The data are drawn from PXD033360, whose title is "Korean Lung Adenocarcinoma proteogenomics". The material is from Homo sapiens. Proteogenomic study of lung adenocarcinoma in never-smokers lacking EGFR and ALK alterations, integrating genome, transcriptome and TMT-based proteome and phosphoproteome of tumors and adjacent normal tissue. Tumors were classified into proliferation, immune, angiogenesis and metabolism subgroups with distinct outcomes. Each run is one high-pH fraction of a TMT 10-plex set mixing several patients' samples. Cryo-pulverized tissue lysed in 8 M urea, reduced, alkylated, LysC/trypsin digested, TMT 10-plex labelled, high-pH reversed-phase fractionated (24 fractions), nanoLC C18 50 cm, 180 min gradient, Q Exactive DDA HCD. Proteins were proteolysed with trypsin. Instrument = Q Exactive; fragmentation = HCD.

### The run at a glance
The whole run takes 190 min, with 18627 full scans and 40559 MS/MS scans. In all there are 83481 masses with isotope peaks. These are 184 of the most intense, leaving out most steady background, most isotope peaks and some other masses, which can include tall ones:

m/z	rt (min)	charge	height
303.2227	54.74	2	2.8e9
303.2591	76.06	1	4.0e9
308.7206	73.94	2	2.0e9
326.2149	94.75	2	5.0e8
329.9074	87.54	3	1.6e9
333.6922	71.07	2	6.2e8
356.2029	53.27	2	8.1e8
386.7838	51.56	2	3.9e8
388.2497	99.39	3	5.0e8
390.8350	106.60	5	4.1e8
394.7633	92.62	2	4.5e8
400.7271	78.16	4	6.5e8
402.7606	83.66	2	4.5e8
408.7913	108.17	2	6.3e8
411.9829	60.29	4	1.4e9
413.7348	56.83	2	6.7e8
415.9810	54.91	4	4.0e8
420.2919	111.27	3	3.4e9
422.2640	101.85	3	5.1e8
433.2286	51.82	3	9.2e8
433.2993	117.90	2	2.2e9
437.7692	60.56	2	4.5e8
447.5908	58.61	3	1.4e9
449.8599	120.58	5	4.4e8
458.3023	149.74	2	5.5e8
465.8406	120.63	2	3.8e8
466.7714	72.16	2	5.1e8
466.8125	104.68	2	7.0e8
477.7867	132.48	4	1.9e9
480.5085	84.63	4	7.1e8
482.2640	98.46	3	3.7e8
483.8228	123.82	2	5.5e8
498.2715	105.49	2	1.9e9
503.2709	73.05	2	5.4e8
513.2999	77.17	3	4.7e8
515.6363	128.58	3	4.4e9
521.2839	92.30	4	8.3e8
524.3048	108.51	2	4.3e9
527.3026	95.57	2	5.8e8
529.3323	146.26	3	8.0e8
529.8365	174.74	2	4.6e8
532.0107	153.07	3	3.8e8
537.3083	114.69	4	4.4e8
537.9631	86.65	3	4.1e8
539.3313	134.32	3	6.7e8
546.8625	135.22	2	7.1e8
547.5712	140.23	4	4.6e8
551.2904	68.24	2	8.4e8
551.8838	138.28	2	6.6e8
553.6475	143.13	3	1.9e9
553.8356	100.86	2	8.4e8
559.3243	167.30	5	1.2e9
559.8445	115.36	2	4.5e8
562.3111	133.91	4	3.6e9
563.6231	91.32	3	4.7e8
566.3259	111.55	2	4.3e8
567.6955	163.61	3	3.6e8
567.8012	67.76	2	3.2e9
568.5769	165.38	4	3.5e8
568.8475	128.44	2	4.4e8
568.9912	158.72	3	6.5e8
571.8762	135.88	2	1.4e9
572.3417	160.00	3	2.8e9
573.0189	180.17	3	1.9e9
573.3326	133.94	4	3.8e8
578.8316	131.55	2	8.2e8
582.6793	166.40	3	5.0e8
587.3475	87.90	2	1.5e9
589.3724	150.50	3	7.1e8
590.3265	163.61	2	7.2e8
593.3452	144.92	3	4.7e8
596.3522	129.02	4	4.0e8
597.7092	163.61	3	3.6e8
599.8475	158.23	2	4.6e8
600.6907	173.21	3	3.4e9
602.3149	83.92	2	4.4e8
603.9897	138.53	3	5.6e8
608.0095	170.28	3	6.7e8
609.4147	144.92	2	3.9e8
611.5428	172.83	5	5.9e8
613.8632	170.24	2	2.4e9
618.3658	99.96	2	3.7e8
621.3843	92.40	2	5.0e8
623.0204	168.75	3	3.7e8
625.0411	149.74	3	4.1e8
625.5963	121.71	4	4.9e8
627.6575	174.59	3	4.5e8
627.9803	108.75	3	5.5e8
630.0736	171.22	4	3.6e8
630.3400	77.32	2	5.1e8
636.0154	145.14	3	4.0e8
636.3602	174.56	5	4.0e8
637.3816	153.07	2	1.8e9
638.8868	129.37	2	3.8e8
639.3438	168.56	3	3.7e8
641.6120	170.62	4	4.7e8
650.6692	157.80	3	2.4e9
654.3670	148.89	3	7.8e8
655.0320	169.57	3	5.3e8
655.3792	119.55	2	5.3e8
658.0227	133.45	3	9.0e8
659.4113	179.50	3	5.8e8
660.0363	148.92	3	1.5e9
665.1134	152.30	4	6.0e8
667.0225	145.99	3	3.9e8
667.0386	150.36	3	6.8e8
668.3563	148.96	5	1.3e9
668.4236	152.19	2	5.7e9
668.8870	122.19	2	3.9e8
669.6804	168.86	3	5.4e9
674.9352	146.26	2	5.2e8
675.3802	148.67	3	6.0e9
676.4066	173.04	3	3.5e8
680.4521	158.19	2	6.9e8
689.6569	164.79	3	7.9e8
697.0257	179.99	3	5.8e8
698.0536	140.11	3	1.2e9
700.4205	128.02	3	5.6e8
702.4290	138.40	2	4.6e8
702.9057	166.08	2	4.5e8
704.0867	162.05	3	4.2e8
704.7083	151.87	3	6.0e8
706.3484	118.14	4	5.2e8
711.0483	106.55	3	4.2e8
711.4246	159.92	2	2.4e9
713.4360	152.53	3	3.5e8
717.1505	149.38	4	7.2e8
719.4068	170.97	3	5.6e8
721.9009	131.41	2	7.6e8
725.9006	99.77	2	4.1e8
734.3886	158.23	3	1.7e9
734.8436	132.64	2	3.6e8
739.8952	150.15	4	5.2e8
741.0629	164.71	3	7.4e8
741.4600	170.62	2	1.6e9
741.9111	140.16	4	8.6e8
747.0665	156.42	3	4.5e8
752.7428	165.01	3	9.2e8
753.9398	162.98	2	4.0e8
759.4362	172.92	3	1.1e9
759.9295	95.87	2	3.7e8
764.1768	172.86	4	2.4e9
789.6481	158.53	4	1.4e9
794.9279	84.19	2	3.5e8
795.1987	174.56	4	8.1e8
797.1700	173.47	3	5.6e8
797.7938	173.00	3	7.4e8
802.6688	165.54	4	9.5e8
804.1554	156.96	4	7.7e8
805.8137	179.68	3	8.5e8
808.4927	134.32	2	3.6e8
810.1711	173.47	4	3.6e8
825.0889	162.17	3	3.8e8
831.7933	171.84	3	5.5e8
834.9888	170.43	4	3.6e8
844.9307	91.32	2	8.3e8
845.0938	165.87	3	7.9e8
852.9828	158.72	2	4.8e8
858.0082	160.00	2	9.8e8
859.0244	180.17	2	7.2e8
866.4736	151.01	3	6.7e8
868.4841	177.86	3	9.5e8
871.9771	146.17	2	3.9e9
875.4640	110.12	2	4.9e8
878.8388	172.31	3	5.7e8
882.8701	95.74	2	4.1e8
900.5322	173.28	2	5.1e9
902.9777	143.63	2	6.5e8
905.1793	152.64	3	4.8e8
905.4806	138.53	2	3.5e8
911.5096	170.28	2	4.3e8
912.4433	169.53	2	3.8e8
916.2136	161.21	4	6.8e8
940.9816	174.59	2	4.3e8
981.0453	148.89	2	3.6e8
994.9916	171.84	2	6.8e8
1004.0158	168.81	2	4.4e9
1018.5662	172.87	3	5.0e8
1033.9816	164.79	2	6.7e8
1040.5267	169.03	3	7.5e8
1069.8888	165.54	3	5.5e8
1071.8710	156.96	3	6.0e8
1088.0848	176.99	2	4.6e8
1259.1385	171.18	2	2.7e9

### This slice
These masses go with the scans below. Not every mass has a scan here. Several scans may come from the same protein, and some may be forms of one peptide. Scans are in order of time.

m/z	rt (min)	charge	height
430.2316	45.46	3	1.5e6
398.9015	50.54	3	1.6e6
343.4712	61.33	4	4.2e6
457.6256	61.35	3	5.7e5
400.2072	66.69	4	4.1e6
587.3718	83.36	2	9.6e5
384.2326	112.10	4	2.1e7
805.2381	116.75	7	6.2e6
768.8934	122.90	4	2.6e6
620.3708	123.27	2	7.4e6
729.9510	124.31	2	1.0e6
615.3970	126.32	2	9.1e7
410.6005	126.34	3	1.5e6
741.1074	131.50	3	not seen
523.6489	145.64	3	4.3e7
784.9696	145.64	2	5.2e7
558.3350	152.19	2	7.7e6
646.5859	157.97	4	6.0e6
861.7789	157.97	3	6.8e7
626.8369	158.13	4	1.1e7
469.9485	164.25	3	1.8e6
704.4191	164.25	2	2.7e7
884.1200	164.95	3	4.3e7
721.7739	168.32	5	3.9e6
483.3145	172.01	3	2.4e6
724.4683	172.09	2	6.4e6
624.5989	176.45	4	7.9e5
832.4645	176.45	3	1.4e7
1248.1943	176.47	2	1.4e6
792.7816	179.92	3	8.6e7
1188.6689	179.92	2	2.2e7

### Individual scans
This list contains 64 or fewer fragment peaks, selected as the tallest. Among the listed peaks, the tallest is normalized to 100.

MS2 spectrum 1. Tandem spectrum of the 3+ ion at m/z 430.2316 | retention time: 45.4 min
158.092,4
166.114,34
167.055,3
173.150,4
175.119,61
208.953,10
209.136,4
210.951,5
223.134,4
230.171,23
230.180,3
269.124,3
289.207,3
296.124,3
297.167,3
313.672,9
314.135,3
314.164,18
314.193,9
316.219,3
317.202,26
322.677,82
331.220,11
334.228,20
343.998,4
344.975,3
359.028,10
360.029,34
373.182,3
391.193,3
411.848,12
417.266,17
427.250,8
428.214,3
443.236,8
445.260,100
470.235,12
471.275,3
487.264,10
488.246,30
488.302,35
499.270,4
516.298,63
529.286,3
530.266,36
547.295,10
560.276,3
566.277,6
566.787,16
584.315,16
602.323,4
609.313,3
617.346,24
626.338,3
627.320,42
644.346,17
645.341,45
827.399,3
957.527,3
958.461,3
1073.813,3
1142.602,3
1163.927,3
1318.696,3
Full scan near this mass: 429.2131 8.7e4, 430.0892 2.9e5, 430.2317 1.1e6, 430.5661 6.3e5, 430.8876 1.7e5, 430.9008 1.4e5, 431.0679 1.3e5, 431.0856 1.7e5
Proposed peptide: [TMT6plex]-SQAEPSERR
Chance of being right: 99%
Other candidates: none found
Protein: U4/U6.U5 tri-snRNP-associated protein 1 (SART1, O43290)
Fragment assignments: y1 at 175.119 | y2 at 331.220 | y2²⁺ at 166.114 | y4 at 547.295 | y5 at 644.346 | y5²⁺ at 322.677 | b1 at 317.202 | b2 at 445.260 | b3 at 516.298 | b4 at 645.341 | b7 at 958.461 | y1-NH3 at 158.092 | y2-NH3 at 314.193 | y3-NH3 at 443.236 | y4-H2O at 529.286 | y4-NH3 at 530.266 | y5-H2O at 626.338 | y5-H2O²⁺ at 313.672 | y5-NH3²⁺ at 314.164 | y7-NH3 at 827.399 | b2-H2O at 427.250 | b3-NH3 at 499.270 | a1 at 289.207 | a2 at 417.266 | a3 at 488.302 | a4 at 617.346 | internal-EPS-H2O at 296.124 | internal-EPS at 314.135 | internal-SER at 373.182 | internal-PSER at 470.235 | cleaved tag at 230.171

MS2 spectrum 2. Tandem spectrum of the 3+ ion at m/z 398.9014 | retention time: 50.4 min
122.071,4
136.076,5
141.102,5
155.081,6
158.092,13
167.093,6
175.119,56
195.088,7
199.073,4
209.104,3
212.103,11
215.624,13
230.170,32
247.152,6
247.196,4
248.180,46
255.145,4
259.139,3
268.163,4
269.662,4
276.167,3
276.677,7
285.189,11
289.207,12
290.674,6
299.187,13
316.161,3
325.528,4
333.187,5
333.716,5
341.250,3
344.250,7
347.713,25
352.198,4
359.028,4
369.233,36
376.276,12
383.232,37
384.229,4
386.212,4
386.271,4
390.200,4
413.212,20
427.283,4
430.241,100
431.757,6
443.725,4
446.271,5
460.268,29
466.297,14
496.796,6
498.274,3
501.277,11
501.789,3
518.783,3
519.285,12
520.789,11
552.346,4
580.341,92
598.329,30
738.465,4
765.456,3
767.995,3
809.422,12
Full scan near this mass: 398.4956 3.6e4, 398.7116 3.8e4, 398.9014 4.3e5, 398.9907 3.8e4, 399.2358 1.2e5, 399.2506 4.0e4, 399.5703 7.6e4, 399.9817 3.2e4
Proposed peptide: [TMT6plex]-RPNPAPGTR
Chance of being right: 99%
Other candidates: none found
Protein: Leucine-rich repeat protein SHOC-2 (SHOC2, Q9UQ13)
Fragment assignments: y1 at 175.119 | y2 at 276.167 | y3 at 333.187 | y4 at 430.241 | y4²⁺ at 215.624 | y5 at 501.277 | y6 at 598.329 | y8 at 809.422 | b1 at 386.271 | b3²⁺ at 299.187 | b4²⁺ at 347.713 | b5 at 765.456 | b5²⁺ at 383.232 | b6²⁺ at 431.757 | b7²⁺ at 460.268 | y1-NH3 at 158.092 | y2-NH3 at 259.139 | y3-NH3 at 316.161 | y4-NH3 at 413.212 | b2-NH3 at 466.297 | b3-NH3 at 580.341 | b3-NH3²⁺ at 290.674 | b8-H2O²⁺ at 501.789 | internal-PG at 155.081 | internal-PN at 212.103 | cleaved tag at 230.170

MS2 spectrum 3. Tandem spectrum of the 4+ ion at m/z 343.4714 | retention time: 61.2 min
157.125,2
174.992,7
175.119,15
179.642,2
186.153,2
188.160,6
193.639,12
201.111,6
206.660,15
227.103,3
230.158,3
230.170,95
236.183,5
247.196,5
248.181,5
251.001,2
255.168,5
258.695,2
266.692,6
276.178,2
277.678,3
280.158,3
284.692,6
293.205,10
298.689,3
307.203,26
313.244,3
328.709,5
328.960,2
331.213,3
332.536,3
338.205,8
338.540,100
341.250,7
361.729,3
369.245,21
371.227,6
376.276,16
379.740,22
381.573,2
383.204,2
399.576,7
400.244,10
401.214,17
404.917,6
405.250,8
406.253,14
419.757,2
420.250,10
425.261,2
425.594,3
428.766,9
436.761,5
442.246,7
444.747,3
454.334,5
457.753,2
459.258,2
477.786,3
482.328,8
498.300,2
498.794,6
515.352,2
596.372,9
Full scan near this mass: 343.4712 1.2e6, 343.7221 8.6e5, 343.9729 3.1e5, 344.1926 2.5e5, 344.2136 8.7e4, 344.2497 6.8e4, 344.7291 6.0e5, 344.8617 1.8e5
Proposed peptide: [TMT6plex]-RLNPERK[TMT6plex]
Chance of being right: 99%
Other candidates: none found
Protein: General transcription factor IIF subunit 1 (GTF2F1, P35269)
Fragment assignments: y1 at 376.276 | y2²⁺ at 266.692 | y3²⁺ at 331.213 | y4²⁺ at 379.740 | y5²⁺ at 436.761 | b1²⁺ at 193.639 | b3²⁺ at 307.203 | b5²⁺ at 420.250 | b6²⁺ at 498.300 | b6³⁺ at 332.536 | y2-NH3 at 515.352 | y4-NH3²⁺ at 371.227 | b2-NH3 at 482.328 | b3-NH3 at 596.372 | b3-NH3²⁺ at 298.689 | internal-PER at 383.204 | cleaved tag at 230.170

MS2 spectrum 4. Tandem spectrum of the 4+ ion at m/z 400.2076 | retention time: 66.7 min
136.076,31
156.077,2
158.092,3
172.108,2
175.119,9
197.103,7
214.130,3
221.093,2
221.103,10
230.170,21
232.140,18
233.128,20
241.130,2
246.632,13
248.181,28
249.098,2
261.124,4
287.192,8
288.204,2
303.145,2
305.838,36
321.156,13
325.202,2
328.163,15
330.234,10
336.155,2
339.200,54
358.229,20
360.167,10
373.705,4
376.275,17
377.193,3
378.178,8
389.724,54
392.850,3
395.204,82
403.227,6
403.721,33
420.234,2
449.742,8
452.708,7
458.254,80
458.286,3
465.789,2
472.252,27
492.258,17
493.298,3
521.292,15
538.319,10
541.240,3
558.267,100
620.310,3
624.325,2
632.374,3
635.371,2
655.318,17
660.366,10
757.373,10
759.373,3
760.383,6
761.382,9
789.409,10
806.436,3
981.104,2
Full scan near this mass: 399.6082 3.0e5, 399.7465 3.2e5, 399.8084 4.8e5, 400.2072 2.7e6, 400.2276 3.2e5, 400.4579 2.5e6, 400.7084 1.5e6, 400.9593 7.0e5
Proposed peptide: [TMT6plex]-GAYREHPYGRY
Chance of being right: 99%
Other candidates: none found
Protein: KH domain-containing, RNA-binding, signal transduction-associated protein 1 (KHDRBS1, Q07666)
Fragment assignments: y3 at 395.204 | y4 at 558.267 | y5 at 655.318 | y5²⁺ at 328.163 | b1 at 287.192 | b2 at 358.229 | b3 at 521.292 | b4²⁺ at 339.200 | b5 at 806.436 | b5²⁺ at 403.721 | b6²⁺ at 472.252 | y2-NH3 at 321.156 | y3-H2O at 377.193 | y3-NH3 at 378.178 | y4-NH3 at 541.240 | b4-NH3 at 660.366 | b5-NH3 at 789.409 | a2 at 330.234 | a3 at 493.298 | internal-GR at 214.130 | internal-YG at 221.093 | internal-PY-CO at 233.128 | internal-PY at 261.124 | immonium Y at 136.076 | cleaved tag at 230.170

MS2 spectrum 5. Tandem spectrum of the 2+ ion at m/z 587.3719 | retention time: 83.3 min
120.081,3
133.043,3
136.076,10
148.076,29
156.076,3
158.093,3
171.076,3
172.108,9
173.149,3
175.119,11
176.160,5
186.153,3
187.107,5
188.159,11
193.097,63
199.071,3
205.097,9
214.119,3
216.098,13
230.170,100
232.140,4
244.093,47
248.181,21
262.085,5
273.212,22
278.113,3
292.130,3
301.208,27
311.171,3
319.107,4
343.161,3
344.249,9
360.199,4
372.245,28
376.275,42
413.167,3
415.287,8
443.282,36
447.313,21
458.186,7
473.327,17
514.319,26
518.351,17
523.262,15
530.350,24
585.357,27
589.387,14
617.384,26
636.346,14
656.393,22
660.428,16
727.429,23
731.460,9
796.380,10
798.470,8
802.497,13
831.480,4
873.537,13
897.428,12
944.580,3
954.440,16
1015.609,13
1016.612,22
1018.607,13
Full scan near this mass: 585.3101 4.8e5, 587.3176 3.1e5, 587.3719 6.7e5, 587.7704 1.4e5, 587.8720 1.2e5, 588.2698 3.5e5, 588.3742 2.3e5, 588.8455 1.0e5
Proposed peptide: [TMT6plex]-AAAAAAAAK[TMT6plex]
Chance of being right: 99%
Other candidates: none found
Protein: Isoform 1 of Elastin (ELN, P15502-1) (or a close relative)
Fragment assignments: y1 at 376.275 | y2 at 447.313 | y3 at 518.351 | y4 at 589.387 | y5 at 660.428 | y6 at 731.460 | y7 at 802.497 | y8 at 873.537 | b1 at 301.208 | b2 at 372.245 | b3 at 443.282 | b4 at 514.319 | b5 at 585.357 | b6 at 656.393 | b7 at 727.429 | b8 at 798.470 | a1 at 273.212 | a2 at 344.249 | a3 at 415.287 | internal-AAA at 214.119 | cleaved tag at 230.170

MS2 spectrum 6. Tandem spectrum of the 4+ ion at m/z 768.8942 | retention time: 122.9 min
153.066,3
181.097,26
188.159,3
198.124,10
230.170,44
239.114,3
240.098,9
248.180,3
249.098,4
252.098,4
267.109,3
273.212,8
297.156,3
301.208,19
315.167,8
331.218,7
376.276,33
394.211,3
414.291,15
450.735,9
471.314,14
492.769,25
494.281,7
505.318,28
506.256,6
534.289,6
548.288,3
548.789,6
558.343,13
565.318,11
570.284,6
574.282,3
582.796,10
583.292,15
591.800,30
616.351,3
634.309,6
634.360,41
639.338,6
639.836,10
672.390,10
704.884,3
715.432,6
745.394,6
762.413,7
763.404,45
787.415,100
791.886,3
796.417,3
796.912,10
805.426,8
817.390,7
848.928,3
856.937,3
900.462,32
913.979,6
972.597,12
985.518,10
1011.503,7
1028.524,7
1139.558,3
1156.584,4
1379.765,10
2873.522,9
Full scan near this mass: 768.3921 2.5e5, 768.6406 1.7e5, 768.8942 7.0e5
Proposed peptide: [TMT6plex]-ALGSNDPM[Oxidation]QSILNSLEQQHEEEK[TMT6plex] at M+1
Chance of being right: 75%
Other candidates: [TMT6plex]-ALGSNDP[Oxidation]MQSILNSLEQQHEEEK[TMT6plex] at M+1 (10%)
The peaks do not settle the modification site.
Protein: Kinesin-like protein KIF13B (KIF13B, Q9NQT8)
Fragment assignments, taking the likeliest candidate: y1 at 376.276 | y2 at 505.318 | y3 at 634.360 | y4 at 763.404 | y5 at 900.462 | y5²⁺ at 450.735 | y6 at 1028.524 | y7 at 1156.584 | y12²⁺ at 856.937 | b1 at 301.208 | b2 at 414.291 | b3 at 471.314 | b4 at 558.343 | b5 at 672.390 | b6 at 787.415 | y3-H2O at 616.351 | y4-H2O at 745.394 | y6-NH3 at 1011.503 | y6-NH3²⁺ at 506.256 | y7-NH3 at 1139.558 | y7-NH3²⁺ at 570.284 | y8-H2O²⁺ at 634.309 | y11-NH3²⁺ at 791.886 | a1 at 273.212 | internal-HE-CO at 239.114 | internal-HE-H2O at 249.098 | internal-HE at 267.109 | internal-LNS-H2O at 297.156 | internal-LNS at 315.167 | cleaved tag at 230.170

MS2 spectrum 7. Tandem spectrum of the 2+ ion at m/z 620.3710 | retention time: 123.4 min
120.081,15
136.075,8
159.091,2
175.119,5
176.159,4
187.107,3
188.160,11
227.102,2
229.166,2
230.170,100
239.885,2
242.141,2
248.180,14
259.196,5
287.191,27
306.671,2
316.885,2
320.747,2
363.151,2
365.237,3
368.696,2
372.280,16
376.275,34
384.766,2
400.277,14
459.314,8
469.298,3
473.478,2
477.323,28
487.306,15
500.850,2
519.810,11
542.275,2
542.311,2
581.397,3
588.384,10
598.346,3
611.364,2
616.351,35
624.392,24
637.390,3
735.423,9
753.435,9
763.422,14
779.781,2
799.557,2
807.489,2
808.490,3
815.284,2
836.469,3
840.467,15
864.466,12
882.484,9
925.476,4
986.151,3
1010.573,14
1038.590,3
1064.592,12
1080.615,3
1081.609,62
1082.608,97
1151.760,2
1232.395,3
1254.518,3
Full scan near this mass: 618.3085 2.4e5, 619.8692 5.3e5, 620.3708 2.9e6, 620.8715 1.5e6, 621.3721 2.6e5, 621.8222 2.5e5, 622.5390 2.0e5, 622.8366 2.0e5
Proposed peptide: [TMT6plex]-GLSEFTK[TMT6plex]
Chance of being right: 85%
Other candidates: [TMT6plex]-GISEFTK[TMT6plex] (10%)
Mass alone cannot separate the I and L versions.
Protein: Protein POF1B (POF1B, Q8WVV4) (or a close relative)
Fragment assignments, taking the likeliest candidate: y1 at 376.275 | y2 at 477.323 | y3 at 624.392 | y4 at 753.435 | y5 at 840.467 | b1 at 287.191 | b2 at 400.277 | b3 at 487.306 | b4 at 616.351 | b5 at 763.422 | b6 at 864.466 | y4-H2O at 735.423 | b3-H2O at 469.298 | a1 at 259.196 | a2 at 372.280 | a3 at 459.314 | a6 at 836.469 | p-H2O²⁺ at 611.364 | immonium F at 120.081 | cleaved tag at 230.170

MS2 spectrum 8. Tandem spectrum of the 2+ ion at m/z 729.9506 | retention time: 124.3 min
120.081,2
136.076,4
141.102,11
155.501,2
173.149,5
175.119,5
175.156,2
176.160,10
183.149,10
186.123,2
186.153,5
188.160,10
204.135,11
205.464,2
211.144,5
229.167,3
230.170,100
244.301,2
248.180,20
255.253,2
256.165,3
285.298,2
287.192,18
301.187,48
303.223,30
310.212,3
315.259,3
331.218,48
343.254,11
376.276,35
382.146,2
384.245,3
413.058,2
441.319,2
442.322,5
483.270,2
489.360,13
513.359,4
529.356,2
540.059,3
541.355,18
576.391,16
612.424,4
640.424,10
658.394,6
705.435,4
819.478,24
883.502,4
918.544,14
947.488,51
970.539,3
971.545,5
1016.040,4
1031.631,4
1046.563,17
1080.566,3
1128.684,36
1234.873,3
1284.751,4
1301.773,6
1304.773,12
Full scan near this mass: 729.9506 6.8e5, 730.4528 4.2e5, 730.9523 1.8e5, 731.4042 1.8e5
Proposed peptide: [TMT6plex]-TPLVNESLK[TMT6plex]
Chance of being right: 99%
Other candidates: none found
Protein: Centrosomal protein 43 (CEP43, O95684)
Fragment assignments: y1 at 376.276 | y2 at 489.360 | y3 at 576.391 | y4 at 705.435 | y5 at 819.478 | y6 at 918.544 | y7 at 1031.631 | y8 at 1128.684 | b1 at 331.218 | b3 at 541.355 | b4 at 640.424 | b6 at 883.502 | b7 at 970.539 | a1 at 303.223 | a3 at 513.359 | a4 at 612.424 | internal-PLV at 310.212 | cleaved tag at 230.170

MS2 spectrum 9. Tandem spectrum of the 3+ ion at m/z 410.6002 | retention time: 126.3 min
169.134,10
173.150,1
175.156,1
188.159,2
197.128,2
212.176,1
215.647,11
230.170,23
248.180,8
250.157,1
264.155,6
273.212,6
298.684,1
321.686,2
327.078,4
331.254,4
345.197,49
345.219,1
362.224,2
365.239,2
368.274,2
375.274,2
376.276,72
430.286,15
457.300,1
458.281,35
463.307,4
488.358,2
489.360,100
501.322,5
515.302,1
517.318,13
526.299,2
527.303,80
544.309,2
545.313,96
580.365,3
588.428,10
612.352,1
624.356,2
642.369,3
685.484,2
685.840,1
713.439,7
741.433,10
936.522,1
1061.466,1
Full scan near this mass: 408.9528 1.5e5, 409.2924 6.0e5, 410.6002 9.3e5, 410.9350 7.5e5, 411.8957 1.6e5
Proposed peptide: [TMT6plex]-DISPVLK[TMT6plex]
Chance of being right: 85%
Other candidates: [TMT6plex]-DLSPVLK[TMT6plex] (10%)
Mass alone cannot separate the I and L versions.
Protein: Adenine phosphoribosyltransferase (APRT, P07741) (or a close relative)
Fragment assignments, taking the likeliest candidate: y1 at 376.276 | y2 at 489.360 | y3 at 588.428 | y4 at 685.484 | b1 at 345.197 | b2 at 458.281 | b3 at 545.313 | b4 at 642.369 | b5 at 741.433 | b3-H2O at 527.303 | b4-H2O at 624.356 | a2 at 430.286 | a3 at 517.318 | a5 at 713.439 | internal-PV-CO at 169.134 | internal-PV at 197.128 | cleaved tag at 230.170

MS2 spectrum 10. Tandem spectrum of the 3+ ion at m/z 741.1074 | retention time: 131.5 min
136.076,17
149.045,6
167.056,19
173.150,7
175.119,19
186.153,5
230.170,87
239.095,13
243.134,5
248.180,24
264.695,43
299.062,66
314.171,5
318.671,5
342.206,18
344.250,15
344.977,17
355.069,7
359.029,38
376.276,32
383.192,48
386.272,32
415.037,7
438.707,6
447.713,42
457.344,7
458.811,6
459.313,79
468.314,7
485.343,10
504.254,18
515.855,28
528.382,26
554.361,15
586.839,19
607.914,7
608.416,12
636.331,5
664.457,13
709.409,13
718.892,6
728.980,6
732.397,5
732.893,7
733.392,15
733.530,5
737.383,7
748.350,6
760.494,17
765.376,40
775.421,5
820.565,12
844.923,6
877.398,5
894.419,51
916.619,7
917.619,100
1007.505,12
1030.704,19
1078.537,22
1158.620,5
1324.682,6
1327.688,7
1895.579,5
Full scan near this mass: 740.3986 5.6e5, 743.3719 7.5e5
Proposed peptide: [TMT6plex]-RVC[Trioxidation]EEIAIIPSK[TMT6plex]K[TMT6plex]
Chance of being right: 90%
Other candidates: none found
Protein: Small ribosomal subunit protein eS17 (RPS17, P08708)
Fragment assignments: y1 at 376.276 | y2 at 733.530 | y3 at 820.565 | y4 at 917.619 | y4²⁺ at 459.313 | y5 at 1030.704 | y5²⁺ at 515.855 | y7²⁺ at 607.914 | y8²⁺ at 664.457 | y9²⁺ at 728.980 | b1 at 386.272 | b2 at 485.343 | b3 at 636.331 | b3²⁺ at 318.671 | b4 at 765.376 | b4²⁺ at 383.192 | b5 at 894.419 | b5²⁺ at 447.713 | b6 at 1007.505 | b6²⁺ at 504.254 | b7 at 1078.537 | b2-NH3 at 468.314 | b4-NH3 at 748.350 | b5-NH3 at 877.398 | b5-H2O²⁺ at 438.707 | a2 at 457.344 | a4 at 737.383 | internal-EI at 243.134 | internal-EIA at 314.171 | cleaved tag at 230.170

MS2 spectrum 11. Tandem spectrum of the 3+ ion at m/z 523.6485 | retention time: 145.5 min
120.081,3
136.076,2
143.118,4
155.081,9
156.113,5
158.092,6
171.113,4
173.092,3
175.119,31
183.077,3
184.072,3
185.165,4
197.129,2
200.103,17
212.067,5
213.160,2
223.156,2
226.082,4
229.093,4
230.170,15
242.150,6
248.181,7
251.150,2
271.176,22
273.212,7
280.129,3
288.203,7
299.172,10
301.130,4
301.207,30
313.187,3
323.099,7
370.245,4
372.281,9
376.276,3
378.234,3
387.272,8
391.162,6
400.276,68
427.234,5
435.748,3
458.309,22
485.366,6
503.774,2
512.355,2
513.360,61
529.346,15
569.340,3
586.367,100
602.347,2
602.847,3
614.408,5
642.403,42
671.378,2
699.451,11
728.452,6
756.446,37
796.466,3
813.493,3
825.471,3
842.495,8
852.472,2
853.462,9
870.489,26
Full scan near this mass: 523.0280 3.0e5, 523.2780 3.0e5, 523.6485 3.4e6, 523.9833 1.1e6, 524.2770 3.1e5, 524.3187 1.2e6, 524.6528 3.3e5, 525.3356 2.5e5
Proposed peptide: [TMT6plex]-AVLENNLGAAVLR
Chance of being right: 99%
Other candidates: none found
Protein: Methionine adenosyltransferase 2 subunit beta (MAT2B, Q9NZL9)
Fragment assignments: y1 at 175.119 | y2 at 288.203 | y3 at 387.272 | y4 at 458.309 | y5 at 529.346 | y6 at 586.367 | y7 at 699.451 | y8 at 813.493 | b1 at 301.207 | b2 at 400.276 | b3 at 513.360 | b4 at 642.403 | b5 at 756.446 | b6 at 870.489 | y1-NH3 at 158.092 | y2-NH3 at 271.176 | y3-NH3 at 370.245 | y6-NH3 at 569.340 | y8-NH3 at 796.466 | b6-H2O at 852.472 | b6-NH3 at 853.462 | a1 at 273.212 | a2 at 372.281 | a3 at 485.366 | a4 at 614.408 | a5 at 728.452 | a6 at 842.495 | internal-LG-CO at 143.118 | internal-LG at 171.113 | internal-VL-CO at 185.165 | internal-GAA at 200.103 | internal-VL at 213.160 | internal-NN at 229.093 | internal-LGA at 242.150 | internal-GAAV at 299.172 | internal-LGAA at 313.187 | cleaved tag at 230.170

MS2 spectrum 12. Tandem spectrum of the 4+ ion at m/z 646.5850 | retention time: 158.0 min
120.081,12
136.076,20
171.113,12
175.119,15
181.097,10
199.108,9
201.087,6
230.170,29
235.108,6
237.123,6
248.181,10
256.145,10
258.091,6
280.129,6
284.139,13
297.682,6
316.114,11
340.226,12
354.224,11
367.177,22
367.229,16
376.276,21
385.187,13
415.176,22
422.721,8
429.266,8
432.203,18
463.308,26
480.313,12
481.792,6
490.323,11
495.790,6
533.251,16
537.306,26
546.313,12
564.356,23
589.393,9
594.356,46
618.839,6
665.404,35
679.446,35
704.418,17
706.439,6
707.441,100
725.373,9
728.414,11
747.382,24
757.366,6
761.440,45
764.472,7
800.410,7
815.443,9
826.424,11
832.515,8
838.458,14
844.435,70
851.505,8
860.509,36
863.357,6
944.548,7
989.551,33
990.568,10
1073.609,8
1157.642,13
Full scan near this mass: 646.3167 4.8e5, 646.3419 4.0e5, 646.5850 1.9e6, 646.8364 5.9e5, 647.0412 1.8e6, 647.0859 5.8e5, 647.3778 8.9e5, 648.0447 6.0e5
Proposed peptide: [TMT6plex]-HLGGIPWTYAEDAVPTLTPC[Carbamidomethyl]R
Chance of being right: 99%
Other candidates: none found
Protein: Cytochrome b-c1 complex subunit 1, mitochondrial (UQCRC1, P31930)
Fragment assignments: y1 at 175.119 | y3 at 432.203 | y4 at 533.251 | y6 at 747.382 | y7 at 844.435 | y7²⁺ at 422.721 | b1 at 367.229 | b2 at 480.313 | b4 at 594.356 | b4²⁺ at 297.682 | b5 at 707.441 | b5²⁺ at 354.224 | b7 at 990.568 | b7²⁺ at 495.790 | b8²⁺ at 546.313 | y3-NH3 at 415.176 | y7-H2O at 826.424 | b8-H2O at 1073.609 | b8-H2O²⁺ at 537.306 | b9-H2O²⁺ at 618.839 | a5 at 679.446 | internal-LG at 171.113 | internal-PT-H2O at 181.097 | internal-PT at 199.108 | internal-AE at 201.087 | internal-YA at 235.108 | internal-PW-CO at 256.145 | internal-PC[Carbamidomethyl] at 258.091 | internal-PW at 284.139 | internal-AED at 316.114 | internal-PWT-H2O at 367.177 | internal-PWT at 385.187 | immonium Y at 136.076 | cleaved tag at 230.170

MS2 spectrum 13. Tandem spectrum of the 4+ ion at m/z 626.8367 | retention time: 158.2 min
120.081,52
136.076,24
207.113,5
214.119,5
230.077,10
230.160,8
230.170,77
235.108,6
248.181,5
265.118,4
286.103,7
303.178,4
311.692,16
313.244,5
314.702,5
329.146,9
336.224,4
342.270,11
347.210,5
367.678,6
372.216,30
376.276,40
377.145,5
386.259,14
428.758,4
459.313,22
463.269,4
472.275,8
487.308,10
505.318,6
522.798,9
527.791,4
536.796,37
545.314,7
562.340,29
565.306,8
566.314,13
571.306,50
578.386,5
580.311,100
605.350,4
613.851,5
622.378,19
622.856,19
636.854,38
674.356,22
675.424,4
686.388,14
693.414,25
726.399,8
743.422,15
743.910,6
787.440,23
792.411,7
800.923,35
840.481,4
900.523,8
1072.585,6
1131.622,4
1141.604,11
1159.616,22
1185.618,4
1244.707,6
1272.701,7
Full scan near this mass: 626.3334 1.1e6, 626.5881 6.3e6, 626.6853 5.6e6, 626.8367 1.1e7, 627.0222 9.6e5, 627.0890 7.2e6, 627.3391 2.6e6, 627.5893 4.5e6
Proposed peptide: [TMT6plex]-RLEDLSESIVNDFAYM[Oxidation]K[TMT6plex]
Chance of being right: 90%
Other candidates: none found
Protein: Transmembrane emp24 domain-containing protein 10 (TMED10, P49755)
Fragment assignments: y1 at 376.276 | b3²⁺ at 314.702 | b4 at 743.422 | b4²⁺ at 372.216 | b5²⁺ at 428.758 | b6²⁺ at 472.275 | b7 at 1072.585 | b7²⁺ at 536.796 | b8 at 1159.616 | b8²⁺ at 580.311 | b9 at 1272.701 | b9²⁺ at 636.854 | b12²⁺ at 800.923 | y2-CH4SO at 459.313 | y3-CH4SO at 622.378 | y4-CH4SO at 693.414 | y5-CH4SO at 840.481 | b4-NH3 at 726.399 | b6-H2O²⁺ at 463.269 | b7-H2O²⁺ at 527.791 | b8-H2O at 1141.604 | b8-H2O²⁺ at 571.306 | b12-NH3²⁺ at 792.411 | a8 at 1131.622 | a9 at 1244.707 | internal-AY-CO at 207.113 | internal-VN at 214.119 | internal-ND at 230.077 | internal-AY at 235.108 | internal-VND at 329.146 | internal-NDF at 377.145 | immonium F at 120.081 | immonium Y at 136.076 | cleaved tag at 230.170
Looks chimeric with: [TMT6plex]-ISDEILSDTIGEK[TMT6plex] [z=3] - y2 at 505.318 | b3 at 545.314 | y3 at 562.340 | b4 at 674.356 | y4 at 675.424 | b5 at 787.440 | b6 at 900.523

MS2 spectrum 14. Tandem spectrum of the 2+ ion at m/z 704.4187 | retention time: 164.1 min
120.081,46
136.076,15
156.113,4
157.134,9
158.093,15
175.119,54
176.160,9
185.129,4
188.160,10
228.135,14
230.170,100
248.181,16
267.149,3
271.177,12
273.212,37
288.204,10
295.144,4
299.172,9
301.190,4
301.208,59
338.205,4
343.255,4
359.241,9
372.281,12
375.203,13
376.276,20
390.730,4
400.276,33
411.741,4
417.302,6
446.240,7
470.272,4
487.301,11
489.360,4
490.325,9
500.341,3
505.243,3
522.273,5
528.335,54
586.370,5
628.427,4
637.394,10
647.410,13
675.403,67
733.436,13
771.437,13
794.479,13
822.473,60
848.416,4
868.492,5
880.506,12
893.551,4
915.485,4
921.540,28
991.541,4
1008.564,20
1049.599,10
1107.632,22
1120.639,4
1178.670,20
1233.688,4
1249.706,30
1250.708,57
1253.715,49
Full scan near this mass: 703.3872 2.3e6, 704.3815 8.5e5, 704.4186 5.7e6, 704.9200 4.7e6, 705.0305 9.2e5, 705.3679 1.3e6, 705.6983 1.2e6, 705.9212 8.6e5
Proposed peptide: [TMT6plex]-AVQFFVQALR
Chance of being right: 99%
Other candidates: none found
Protein: DnaJ homolog subfamily C member 7 (DNAJC7, Q99615)
Fragment assignments: y1 at 175.119 | y2 at 288.204 | y3 at 359.241 | y4 at 487.301 | y5 at 586.370 | y6 at 733.436 | y7 at 880.506 | y8 at 1008.564 | y9 at 1107.632 | b1 at 301.208 | b2 at 400.276 | b3 at 528.335 | b4 at 675.403 | b5 at 822.473 | b6 at 921.540 | b7 at 1049.599 | b8 at 1120.639 | y1-NH3 at 158.093 | y2-NH3 at 271.177 | y4-NH3 at 470.272 | y8-NH3 at 991.541 | a1 at 273.212 | a2 at 372.281 | a3 at 500.341 | a4 at 647.410 | a5 at 794.479 | a6 at 893.551 | internal-AL-CO at 157.134 | internal-AL at 185.129 | internal-VQ at 228.135 | internal-FF-CO at 267.149 | internal-FF at 295.144 | internal-VQA at 299.172 | internal-VQF at 375.203 | internal-FVQA at 446.240 | internal-VQFF at 522.273 | immonium F at 120.081 | cleaved tag at 230.170

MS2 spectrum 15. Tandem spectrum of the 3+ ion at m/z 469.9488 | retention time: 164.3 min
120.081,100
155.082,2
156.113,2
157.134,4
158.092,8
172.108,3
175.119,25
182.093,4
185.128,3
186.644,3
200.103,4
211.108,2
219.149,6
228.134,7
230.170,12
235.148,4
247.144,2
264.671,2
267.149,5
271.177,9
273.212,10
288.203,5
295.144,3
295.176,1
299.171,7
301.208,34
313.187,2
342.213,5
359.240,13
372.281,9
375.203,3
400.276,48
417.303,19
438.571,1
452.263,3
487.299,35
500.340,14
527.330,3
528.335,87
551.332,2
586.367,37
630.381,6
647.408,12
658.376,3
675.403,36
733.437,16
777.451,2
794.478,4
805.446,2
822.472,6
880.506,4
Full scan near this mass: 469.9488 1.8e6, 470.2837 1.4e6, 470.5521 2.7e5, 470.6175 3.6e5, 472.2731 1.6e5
Same neutral mass as scan 14, in a different charge state and at about the same time. Recurring here: scan 14's b5, y1, y2, y3, y4, y5, y6 and y7.
Proposed peptide: [TMT6plex]-AVQFFVQALR
Chance of being right: 99%
Other candidates: none found
Protein: DnaJ homolog subfamily C member 7 (DNAJC7, Q99615)
Fragment assignments: y1 at 175.119 | y2 at 288.203 | y3 at 359.240 | y4 at 487.299 | y5 at 586.367 | y6 at 733.437 | y7 at 880.506 | b1 at 301.208 | b2 at 400.276 | b3 at 528.335 | b4 at 675.403 | b5 at 822.472 | y1-NH3 at 158.092 | y2-NH3 at 271.177 | y3-NH3 at 342.213 | b4-NH3 at 658.376 | b5-NH3 at 805.446 | a1 at 273.212 | a2 at 372.281 | a3 at 500.340 | a4 at 647.408 | a5 at 794.478 | internal-AL-CO at 157.134 | internal-QA-CO at 172.108 | internal-AL at 185.128 | internal-QA at 200.103 | internal-FV-CO at 219.149 | internal-VQ at 228.134 | internal-FV at 247.144 | internal-FF-CO at 267.149 | internal-FF at 295.144 | internal-VQA at 299.171 | internal-QAL at 313.187 | internal-VQF at 375.203 | immonium F at 120.081 | cleaved tag at 230.170

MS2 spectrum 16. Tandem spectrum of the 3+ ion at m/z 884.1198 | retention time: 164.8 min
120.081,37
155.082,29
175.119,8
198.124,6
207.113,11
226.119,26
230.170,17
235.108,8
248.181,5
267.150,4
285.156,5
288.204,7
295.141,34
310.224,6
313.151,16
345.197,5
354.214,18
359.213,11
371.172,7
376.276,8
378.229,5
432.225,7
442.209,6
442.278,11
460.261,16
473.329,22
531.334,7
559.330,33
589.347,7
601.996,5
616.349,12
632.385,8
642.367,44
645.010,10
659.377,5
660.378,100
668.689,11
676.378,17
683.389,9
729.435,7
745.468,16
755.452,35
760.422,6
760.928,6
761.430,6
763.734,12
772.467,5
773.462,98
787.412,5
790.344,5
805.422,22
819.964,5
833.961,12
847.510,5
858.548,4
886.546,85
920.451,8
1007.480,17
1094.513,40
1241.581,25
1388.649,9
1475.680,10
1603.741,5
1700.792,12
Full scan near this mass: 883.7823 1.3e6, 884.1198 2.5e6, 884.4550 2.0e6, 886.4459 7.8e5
Proposed peptide: [TMT6plex]-ETVTILPGASFFSSDESFAM[Oxidation]IR
Chance of being right: 90%
Other candidates: none found
Protein: Succinyl-CoA:3-ketoacid coenzyme A transferase 1, mitochondrial (OXCT1, P55809)
Fragment assignments: y1 at 175.119 | y2 at 288.204 | b1 at 359.213 | b2 at 460.261 | b3 at 559.330 | b4 at 660.378 | b5 at 773.462 | b6 at 886.546 | y4-CH4SO at 442.278 | y5-CH4SO at 589.347 | y6-CH4SO at 676.378 | y7-CH4SO at 805.422 | y8-CH4SO at 920.451 | y9-CH4SO at 1007.480 | y10-CH4SO at 1094.513 | y11-CH4SO at 1241.581 | y12-CH4SO at 1388.649 | y13-CH4SO at 1475.680 | y15-CH4SO at 1603.741 | y16-CH4SO at 1700.792 | b4-H2O at 642.367 | b5-H2O at 755.452 | a3 at 531.334 | a4 at 632.385 | a5 at 745.468 | a6 at 858.548 | internal-PG at 155.082 | internal-SF-CO at 207.113 | internal-PGA at 226.119 | internal-SF at 235.108 | internal-PGAS at 313.151 | immonium F at 120.081 | cleaved tag at 230.170

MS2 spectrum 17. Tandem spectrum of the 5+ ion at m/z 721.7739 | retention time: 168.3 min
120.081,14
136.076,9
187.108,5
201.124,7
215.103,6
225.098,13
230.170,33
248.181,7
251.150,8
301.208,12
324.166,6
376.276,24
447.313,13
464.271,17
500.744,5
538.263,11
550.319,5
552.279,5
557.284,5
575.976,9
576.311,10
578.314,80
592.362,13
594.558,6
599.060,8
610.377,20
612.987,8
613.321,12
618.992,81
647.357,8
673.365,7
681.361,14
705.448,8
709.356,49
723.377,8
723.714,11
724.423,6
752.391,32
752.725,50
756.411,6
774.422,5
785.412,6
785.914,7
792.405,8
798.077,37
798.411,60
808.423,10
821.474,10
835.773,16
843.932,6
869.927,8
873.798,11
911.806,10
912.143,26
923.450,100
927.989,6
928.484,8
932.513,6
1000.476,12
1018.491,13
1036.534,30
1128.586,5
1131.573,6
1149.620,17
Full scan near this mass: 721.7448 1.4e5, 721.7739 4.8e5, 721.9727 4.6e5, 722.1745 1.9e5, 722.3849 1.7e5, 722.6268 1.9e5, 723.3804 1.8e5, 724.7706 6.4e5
Proposed peptide: [TMT6plex]-AYNMVDIIHSVVDEREFFEIM[Oxidation]PNYAK[TMT6plex]
Chance of being right: 90%
Other candidates: none found
Protein: Propionyl-CoA carboxylase beta chain, mitochondrial (PCCB, P05166)
Fragment assignments: y1 at 376.276 | y2 at 447.313 | y3 at 610.377 | y4 at 724.423 | y5 at 821.474 | b1 at 301.208 | b2 at 464.271 | b3 at 578.314 | b4 at 709.356 | b5 at 808.423 | b6 at 923.450 | b7 at 1036.534 | b8 at 1149.620 | y3-H2O at 592.362 | a3 at 550.319 | a4 at 681.361 | internal-HSV at 324.166 | immonium F at 120.081 | immonium Y at 136.076 | cleaved tag at 230.170

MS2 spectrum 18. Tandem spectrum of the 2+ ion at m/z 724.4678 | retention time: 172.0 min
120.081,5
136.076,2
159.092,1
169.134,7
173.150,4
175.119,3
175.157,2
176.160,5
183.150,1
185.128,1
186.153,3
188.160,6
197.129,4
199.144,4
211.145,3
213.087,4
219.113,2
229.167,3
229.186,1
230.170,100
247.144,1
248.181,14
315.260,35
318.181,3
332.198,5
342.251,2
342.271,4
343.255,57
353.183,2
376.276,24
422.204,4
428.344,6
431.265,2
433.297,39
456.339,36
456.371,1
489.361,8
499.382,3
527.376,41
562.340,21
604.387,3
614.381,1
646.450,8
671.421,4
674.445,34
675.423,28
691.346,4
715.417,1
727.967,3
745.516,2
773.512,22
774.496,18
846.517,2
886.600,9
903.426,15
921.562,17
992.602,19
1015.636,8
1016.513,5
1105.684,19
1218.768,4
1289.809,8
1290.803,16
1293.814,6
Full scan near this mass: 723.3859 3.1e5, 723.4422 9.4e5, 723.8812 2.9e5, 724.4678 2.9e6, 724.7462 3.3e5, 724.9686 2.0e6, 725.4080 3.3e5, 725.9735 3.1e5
Proposed peptide: [TMT6plex]-IIAFVLEGK[TMT6plex]
Chance of being right: 99%
Other candidates: none found
Protein: Trans-Golgi network integral membrane protein 2 (TGOLN2, O43493)
Fragment assignments: y1 at 376.276 | y2 at 433.297 | y3 at 562.340 | y4 at 675.423 | y5 at 774.496 | y6 at 921.562 | y7 at 992.602 | y8 at 1105.684 | b1 at 343.255 | b2 at 456.339 | b3 at 527.376 | b4 at 674.445 | b5 at 773.512 | b6 at 886.600 | b7 at 1015.636 | a1 at 315.260 | a2 at 428.344 | a3 at 499.382 | a4 at 646.450 | a5 at 745.516 | internal-IA at 185.128 | internal-AF at 219.113 | internal-FV at 247.144 | internal-AFV at 318.181 | internal-IAF at 332.198 | internal-IAFV at 431.265 | immonium F at 120.081 | cleaved tag at 230.170

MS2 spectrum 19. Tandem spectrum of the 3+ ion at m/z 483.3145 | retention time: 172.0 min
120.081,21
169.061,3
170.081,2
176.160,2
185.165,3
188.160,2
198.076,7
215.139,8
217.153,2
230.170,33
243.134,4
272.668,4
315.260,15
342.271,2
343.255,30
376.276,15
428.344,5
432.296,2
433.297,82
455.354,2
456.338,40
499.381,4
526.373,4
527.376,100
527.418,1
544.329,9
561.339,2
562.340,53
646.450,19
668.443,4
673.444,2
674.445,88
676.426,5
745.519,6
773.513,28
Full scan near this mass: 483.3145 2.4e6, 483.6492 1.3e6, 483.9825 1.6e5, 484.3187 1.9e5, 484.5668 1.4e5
The same neutral mass as scan 18, at another charge and at about the same time. The peaks in common include that scan's b1, b2, b3, b4, b5, y1, y2 and y3.
Proposed peptide: [TMT6plex]-IIAFVLEGK[TMT6plex]
Chance of being right: 99%
Other candidates: none found
Protein: Trans-Golgi network integral membrane protein 2 (TGOLN2, O43493)
Fragment assignments: y1 at 376.276 | y2 at 433.297 | y2²⁺ at 217.153 | y3 at 562.340 | b1 at 343.255 | b2 at 456.338 | b3 at 527.376 | b4 at 674.445 | b5 at 773.513 | y3-H2O at 544.329 | y3-H2O²⁺ at 272.668 | a1 at 315.260 | a2 at 428.344 | a3 at 499.381 | a4 at 646.450 | a5 at 745.519 | internal-LE-CO at 215.139 | internal-LE at 243.134 | immonium F at 120.081 | cleaved tag at 230.170

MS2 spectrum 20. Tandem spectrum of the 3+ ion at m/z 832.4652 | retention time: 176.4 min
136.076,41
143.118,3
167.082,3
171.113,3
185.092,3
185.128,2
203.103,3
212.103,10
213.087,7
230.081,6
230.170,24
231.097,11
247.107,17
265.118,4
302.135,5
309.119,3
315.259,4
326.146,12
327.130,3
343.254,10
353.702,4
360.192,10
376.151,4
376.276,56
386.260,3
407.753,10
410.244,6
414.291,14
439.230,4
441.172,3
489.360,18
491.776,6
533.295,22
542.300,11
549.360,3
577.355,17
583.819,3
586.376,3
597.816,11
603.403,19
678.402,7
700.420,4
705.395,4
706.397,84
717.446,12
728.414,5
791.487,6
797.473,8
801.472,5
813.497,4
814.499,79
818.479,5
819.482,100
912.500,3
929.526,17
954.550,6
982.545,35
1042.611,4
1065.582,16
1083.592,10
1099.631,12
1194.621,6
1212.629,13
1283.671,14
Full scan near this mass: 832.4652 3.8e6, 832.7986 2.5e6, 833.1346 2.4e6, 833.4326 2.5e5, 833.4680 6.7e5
Proposed peptide: [TMT6plex]-LAYELYTEALGIDPNNIK[TMT6plex]
Chance of being right: 99%
Other candidates: none found
Protein: DnaJ homolog subfamily C member 7 (DNAJC7, Q99615)
Fragment assignments: y1 at 376.276 | y2 at 489.360 | y3 at 603.403 | y4 at 717.446 | y5 at 814.499 | y5²⁺ at 407.753 | y6 at 929.526 | y7 at 1042.611 | y8 at 1099.631 | b1 at 343.254 | b2 at 414.291 | b3 at 577.355 | b4 at 706.397 | b5 at 819.482 | b6 at 982.545 | b7 at 1083.592 | b8 at 1212.629 | b9 at 1283.671 | y3-NH3 at 586.376 | y4-NH3 at 700.420 | y5-NH3 at 797.473 | y6-NH3 at 912.500 | b5-H2O at 801.472 | b7-H2O at 1065.582 | b8-H2O at 1194.621 | a1 at 315.259 | a3 at 549.360 | a4 at 678.402 | a5 at 791.487 | a6 at 954.550 | internal-LG-CO at 143.118 | internal-LG at 171.113 | internal-DP-CO at 185.092 | internal-AL at 185.128 | internal-TE-CO at 203.103 | internal-PN at 212.103 | internal-DP at 213.087 | internal-TE at 231.097 | internal-YT-H2O at 247.107 | internal-YT at 265.118 | internal-TEA at 302.135 | internal-PNN at 326.146 | internal-DPN at 327.130 | internal-PNNI at 439.230 | internal-DPNN at 441.172 | immonium Y at 136.076 | cleaved tag at 230.170

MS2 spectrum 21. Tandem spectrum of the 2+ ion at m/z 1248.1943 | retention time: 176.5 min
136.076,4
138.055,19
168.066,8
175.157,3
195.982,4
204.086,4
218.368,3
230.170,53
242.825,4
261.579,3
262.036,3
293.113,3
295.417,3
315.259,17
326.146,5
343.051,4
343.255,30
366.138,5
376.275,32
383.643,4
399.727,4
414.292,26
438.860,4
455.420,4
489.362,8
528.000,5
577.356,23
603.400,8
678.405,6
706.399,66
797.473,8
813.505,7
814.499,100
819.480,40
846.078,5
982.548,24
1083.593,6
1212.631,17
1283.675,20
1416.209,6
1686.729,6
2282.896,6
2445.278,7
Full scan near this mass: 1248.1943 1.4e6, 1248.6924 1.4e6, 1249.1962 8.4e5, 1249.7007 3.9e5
Same neutral mass as scan 20, at another charge and at about the same time. Shared peaks include that scan's b6, b7, b8, b9, y1, y2, y3 and y5.
Proposed peptide: [TMT6plex]-LAYELYTEALGIDPNNIK[TMT6plex]
Chance of being right: 99%
Other candidates: none found
Protein: DnaJ homolog subfamily C member 7 (DNAJC7, Q99615)
Fragment assignments: y1 at 376.275 | y2 at 489.362 | y3 at 603.400 | y5 at 814.499 | b1 at 343.255 | b2 at 414.292 | b3 at 577.356 | b4 at 706.399 | b5 at 819.480 | b6 at 982.548 | b7 at 1083.593 | b8 at 1212.631 | b9 at 1283.675 | y5-NH3 at 797.473 | a1 at 315.259 | a4 at 678.405 | internal-YE at 293.113 | internal-PNN at 326.146 | immonium Y at 136.076 | cleaved tag at 230.170

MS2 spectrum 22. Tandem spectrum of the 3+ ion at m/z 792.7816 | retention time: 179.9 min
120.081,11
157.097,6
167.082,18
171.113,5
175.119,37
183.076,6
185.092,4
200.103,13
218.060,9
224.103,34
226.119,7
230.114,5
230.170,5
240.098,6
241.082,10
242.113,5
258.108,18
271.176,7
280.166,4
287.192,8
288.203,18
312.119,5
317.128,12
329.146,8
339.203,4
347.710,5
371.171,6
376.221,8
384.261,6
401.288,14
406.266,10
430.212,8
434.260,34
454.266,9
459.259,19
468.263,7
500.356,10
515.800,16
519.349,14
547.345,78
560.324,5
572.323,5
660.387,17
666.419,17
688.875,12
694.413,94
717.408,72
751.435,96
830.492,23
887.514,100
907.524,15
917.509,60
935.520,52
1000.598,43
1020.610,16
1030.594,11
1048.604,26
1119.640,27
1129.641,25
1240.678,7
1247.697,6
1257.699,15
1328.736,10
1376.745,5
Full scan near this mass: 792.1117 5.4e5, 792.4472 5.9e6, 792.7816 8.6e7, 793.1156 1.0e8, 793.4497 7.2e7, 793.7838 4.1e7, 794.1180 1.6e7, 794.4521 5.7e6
Proposed peptide: [TMT6plex]-GFLFGPSLAQELGLGC[Carbamidomethyl]VLIR
Chance of being right: 99%
Other candidates: none found
Protein: Adenine phosphoribosyltransferase (APRT, P07741)
Fragment assignments: y1 at 175.119 | y2 at 288.203 | y3 at 401.288 | y4 at 500.356 | y5 at 660.387 | y6 at 717.408 | y7 at 830.492 | y8 at 887.514 | y9 at 1000.598 | y10 at 1129.641 | y11 at 1257.699 | y12 at 1328.736 | b1 at 287.192 | b2 at 434.260 | b3 at 547.345 | b4 at 694.413 | b5 at 751.435 | b7 at 935.520 | b8 at 1048.604 | b9 at 1119.640 | b10 at 1247.697 | b11 at 1376.745 | y2-NH3 at 271.176 | y3-NH3 at 384.261 | y11-NH3 at 1240.678 | b7-H2O at 917.509 | b8-H2O at 1030.594 | a2 at 406.266 | a3 at 519.349 | a4 at 666.419 | a7 at 907.524 | a8 at 1020.610 | internal-PS-CO at 157.097 | internal-PS-H2O at 167.082 | internal-LG at 171.113 | internal-PS at 185.092 | internal-AQ at 200.103 | internal-GC[Carbamidomethyl] at 218.060 | internal-GPS-H2O at 224.103 | internal-QE-CO at 230.114 | internal-QE-H2O at 240.098 | internal-GPS at 242.113 | internal-QE at 258.108 | internal-GC[Carbamidomethyl]V at 317.128 | internal-AQE at 329.146 | internal-LGC[Carbamidomethyl]V at 430.212 | immonium F at 120.081 | cleaved tag at 230.170

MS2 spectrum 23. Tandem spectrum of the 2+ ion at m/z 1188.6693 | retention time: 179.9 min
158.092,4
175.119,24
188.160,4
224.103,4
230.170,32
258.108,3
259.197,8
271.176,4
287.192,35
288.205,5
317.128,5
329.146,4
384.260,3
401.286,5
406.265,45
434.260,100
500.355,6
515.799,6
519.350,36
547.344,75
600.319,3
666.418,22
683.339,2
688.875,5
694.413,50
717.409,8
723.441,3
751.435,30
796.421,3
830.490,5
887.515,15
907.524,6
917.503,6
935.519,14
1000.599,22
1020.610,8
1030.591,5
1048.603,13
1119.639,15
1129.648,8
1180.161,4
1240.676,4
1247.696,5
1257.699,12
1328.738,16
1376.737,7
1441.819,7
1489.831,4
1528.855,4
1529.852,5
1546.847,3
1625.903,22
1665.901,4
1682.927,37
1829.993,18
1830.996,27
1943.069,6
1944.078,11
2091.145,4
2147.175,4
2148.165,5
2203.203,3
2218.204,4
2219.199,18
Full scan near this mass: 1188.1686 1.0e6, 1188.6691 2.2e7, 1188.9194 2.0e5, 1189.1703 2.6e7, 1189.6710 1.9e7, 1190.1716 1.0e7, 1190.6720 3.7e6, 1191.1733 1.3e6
The same neutral mass as scan 22, at another charge and at about the same time. The peaks in common include scan 22's y4, y6, y7, y8, y9, y10, y11 and y12.
Proposed peptide: [TMT6plex]-GFLFGPSLAQELGLGC[Carbamidomethyl]VLIR
Chance of being right: 99%
Other candidates: none found
Protein: Adenine phosphoribosyltransferase (APRT, P07741)
Fragment assignments: y1 at 175.119 | y2 at 288.205 | y3 at 401.286 | y4 at 500.355 | y6 at 717.409 | y7 at 830.490 | y8 at 887.515 | y9 at 1000.599 | y10 at 1129.648 | y11 at 1257.699 | y12 at 1328.738 | y13 at 1441.819 | y14 at 1528.855 | y15 at 1625.903 | y16 at 1682.927 | y17 at 1829.993 | y18 at 1943.069 | b1 at 287.192 | b2 at 434.260 | b3 at 547.344 | b4 at 694.413 | b5 at 751.435 | b7 at 935.519 | b8 at 1048.603 | b9 at 1119.639 | b10 at 1247.696 | b11 at 1376.737 | b12 at 1489.831 | b13 at 1546.847 | y1-NH3 at 158.092 | y2-NH3 at 271.176 | y3-NH3 at 384.260 | y11-NH3 at 1240.676 | y16-NH3 at 1665.901 | b7-H2O at 917.503 | b8-H2O at 1030.591 | a1 at 259.197 | a2 at 406.265 | a3 at 519.350 | a4 at 666.418 | a5 at 723.441 | a7 at 907.524 | a8 at 1020.610 | p-NH3²⁺ at 1180.161 | internal-QE at 258.108 | internal-GC[Carbamidomethyl]V at 317.128 | internal-AQE at 329.146 | cleaved tag at 230.170 | y14 iso1 at 1529.852 | y17 iso1 at 1830.996 | y18 iso1 at 1944.078

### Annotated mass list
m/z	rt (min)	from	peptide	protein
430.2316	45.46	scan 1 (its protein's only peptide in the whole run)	[TMT6plex]-SQAEPSERR	SART1 (rests on one peptide)
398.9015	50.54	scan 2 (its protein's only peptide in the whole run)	[TMT6plex]-RPNPAPGTR	SHOC2 (rests on one peptide)
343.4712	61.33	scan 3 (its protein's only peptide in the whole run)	[TMT6plex]-RLNPERK[TMT6plex]	GTF2F1 (rests on one peptide)
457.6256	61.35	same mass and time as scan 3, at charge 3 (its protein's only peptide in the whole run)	[TMT6plex]-RLNPERK[TMT6plex]	GTF2F1 (rests on one peptide)
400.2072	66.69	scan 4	[TMT6plex]-GAYREHPYGRY	KHDRBS1
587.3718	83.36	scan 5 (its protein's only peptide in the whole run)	[TMT6plex]-AAAAAAAAK[TMT6plex]	ELN (or a close relative) (rests on one peptide)
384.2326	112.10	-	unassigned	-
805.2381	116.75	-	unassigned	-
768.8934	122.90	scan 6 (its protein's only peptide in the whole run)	[TMT6plex]-ALGSNDPM[Oxidation]QSILNSLEQQHEEEK[TMT6plex] at M+1 (site uncertain)	KIF13B (rests on one peptide)
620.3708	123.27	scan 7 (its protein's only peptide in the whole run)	[TMT6plex]-GLSEFTK[TMT6plex]	POF1B (or a close relative) (rests on one peptide)
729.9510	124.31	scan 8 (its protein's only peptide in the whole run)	[TMT6plex]-TPLVNESLK[TMT6plex]	CEP43 (rests on one peptide)
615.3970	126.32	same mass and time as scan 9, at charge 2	[TMT6plex]-DISPVLK[TMT6plex]	APRT (or a close relative)
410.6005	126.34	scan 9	[TMT6plex]-DISPVLK[TMT6plex]	APRT (or a close relative)
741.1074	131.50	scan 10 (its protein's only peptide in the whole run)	[TMT6plex]-RVC[Trioxidation]EEIAIIPSK[TMT6plex]K[TMT6plex]	RPS17 (rests on one peptide)
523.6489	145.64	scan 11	[TMT6plex]-AVLENNLGAAVLR	MAT2B
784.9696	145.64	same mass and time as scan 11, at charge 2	[TMT6plex]-AVLENNLGAAVLR	MAT2B
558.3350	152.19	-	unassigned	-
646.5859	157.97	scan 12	[TMT6plex]-HLGGIPWTYAEDAVPTLTPC[Carbamidomethyl]R	UQCRC1
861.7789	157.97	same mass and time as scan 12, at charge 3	[TMT6plex]-HLGGIPWTYAEDAVPTLTPC[Carbamidomethyl]R	UQCRC1
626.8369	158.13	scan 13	[TMT6plex]-RLEDLSESIVNDFAYM[Oxidation]K[TMT6plex]	TMED10
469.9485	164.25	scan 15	[TMT6plex]-AVQFFVQALR	DNAJC7
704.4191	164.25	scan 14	[TMT6plex]-AVQFFVQALR	DNAJC7
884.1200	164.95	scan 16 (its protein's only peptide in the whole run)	[TMT6plex]-ETVTILPGASFFSSDESFAM[Oxidation]IR	OXCT1 (rests on one peptide)
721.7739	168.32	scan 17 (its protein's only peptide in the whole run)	[TMT6plex]-AYNMVDIIHSVVDEREFFEIM[Oxidation]PNYAK[TMT6plex]	PCCB (rests on one peptide)
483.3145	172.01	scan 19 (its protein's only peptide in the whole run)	[TMT6plex]-IIAFVLEGK[TMT6plex]	TGOLN2 (rests on one peptide)
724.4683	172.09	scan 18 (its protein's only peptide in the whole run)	[TMT6plex]-IIAFVLEGK[TMT6plex]	TGOLN2 (rests on one peptide)
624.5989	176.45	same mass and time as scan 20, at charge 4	[TMT6plex]-LAYELYTEALGIDPNNIK[TMT6plex]	DNAJC7
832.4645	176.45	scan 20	[TMT6plex]-LAYELYTEALGIDPNNIK[TMT6plex]	DNAJC7
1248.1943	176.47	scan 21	[TMT6plex]-LAYELYTEALGIDPNNIK[TMT6plex]	DNAJC7
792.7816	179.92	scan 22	[TMT6plex]-GFLFGPSLAQELGLGC[Carbamidomethyl]VLIR	APRT
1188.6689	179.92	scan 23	[TMT6plex]-GFLFGPSLAQELGLGC[Carbamidomethyl]VLIR	APRT

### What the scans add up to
- Scans 9, 22 and 23: 2 peptides of Adenine phosphoribosyltransferase (APRT, P07741). These scans cover residues 28-34 and 68-87 of its 180 residues. 1 of the peptides could also come from a close relative.
- Scans 14, 15, 20 and 21: 2 peptides of DnaJ homolog subfamily C member 7 (DNAJC7, Q99615). These scans cover residues 229-238 and 274-291 of its 494 residues.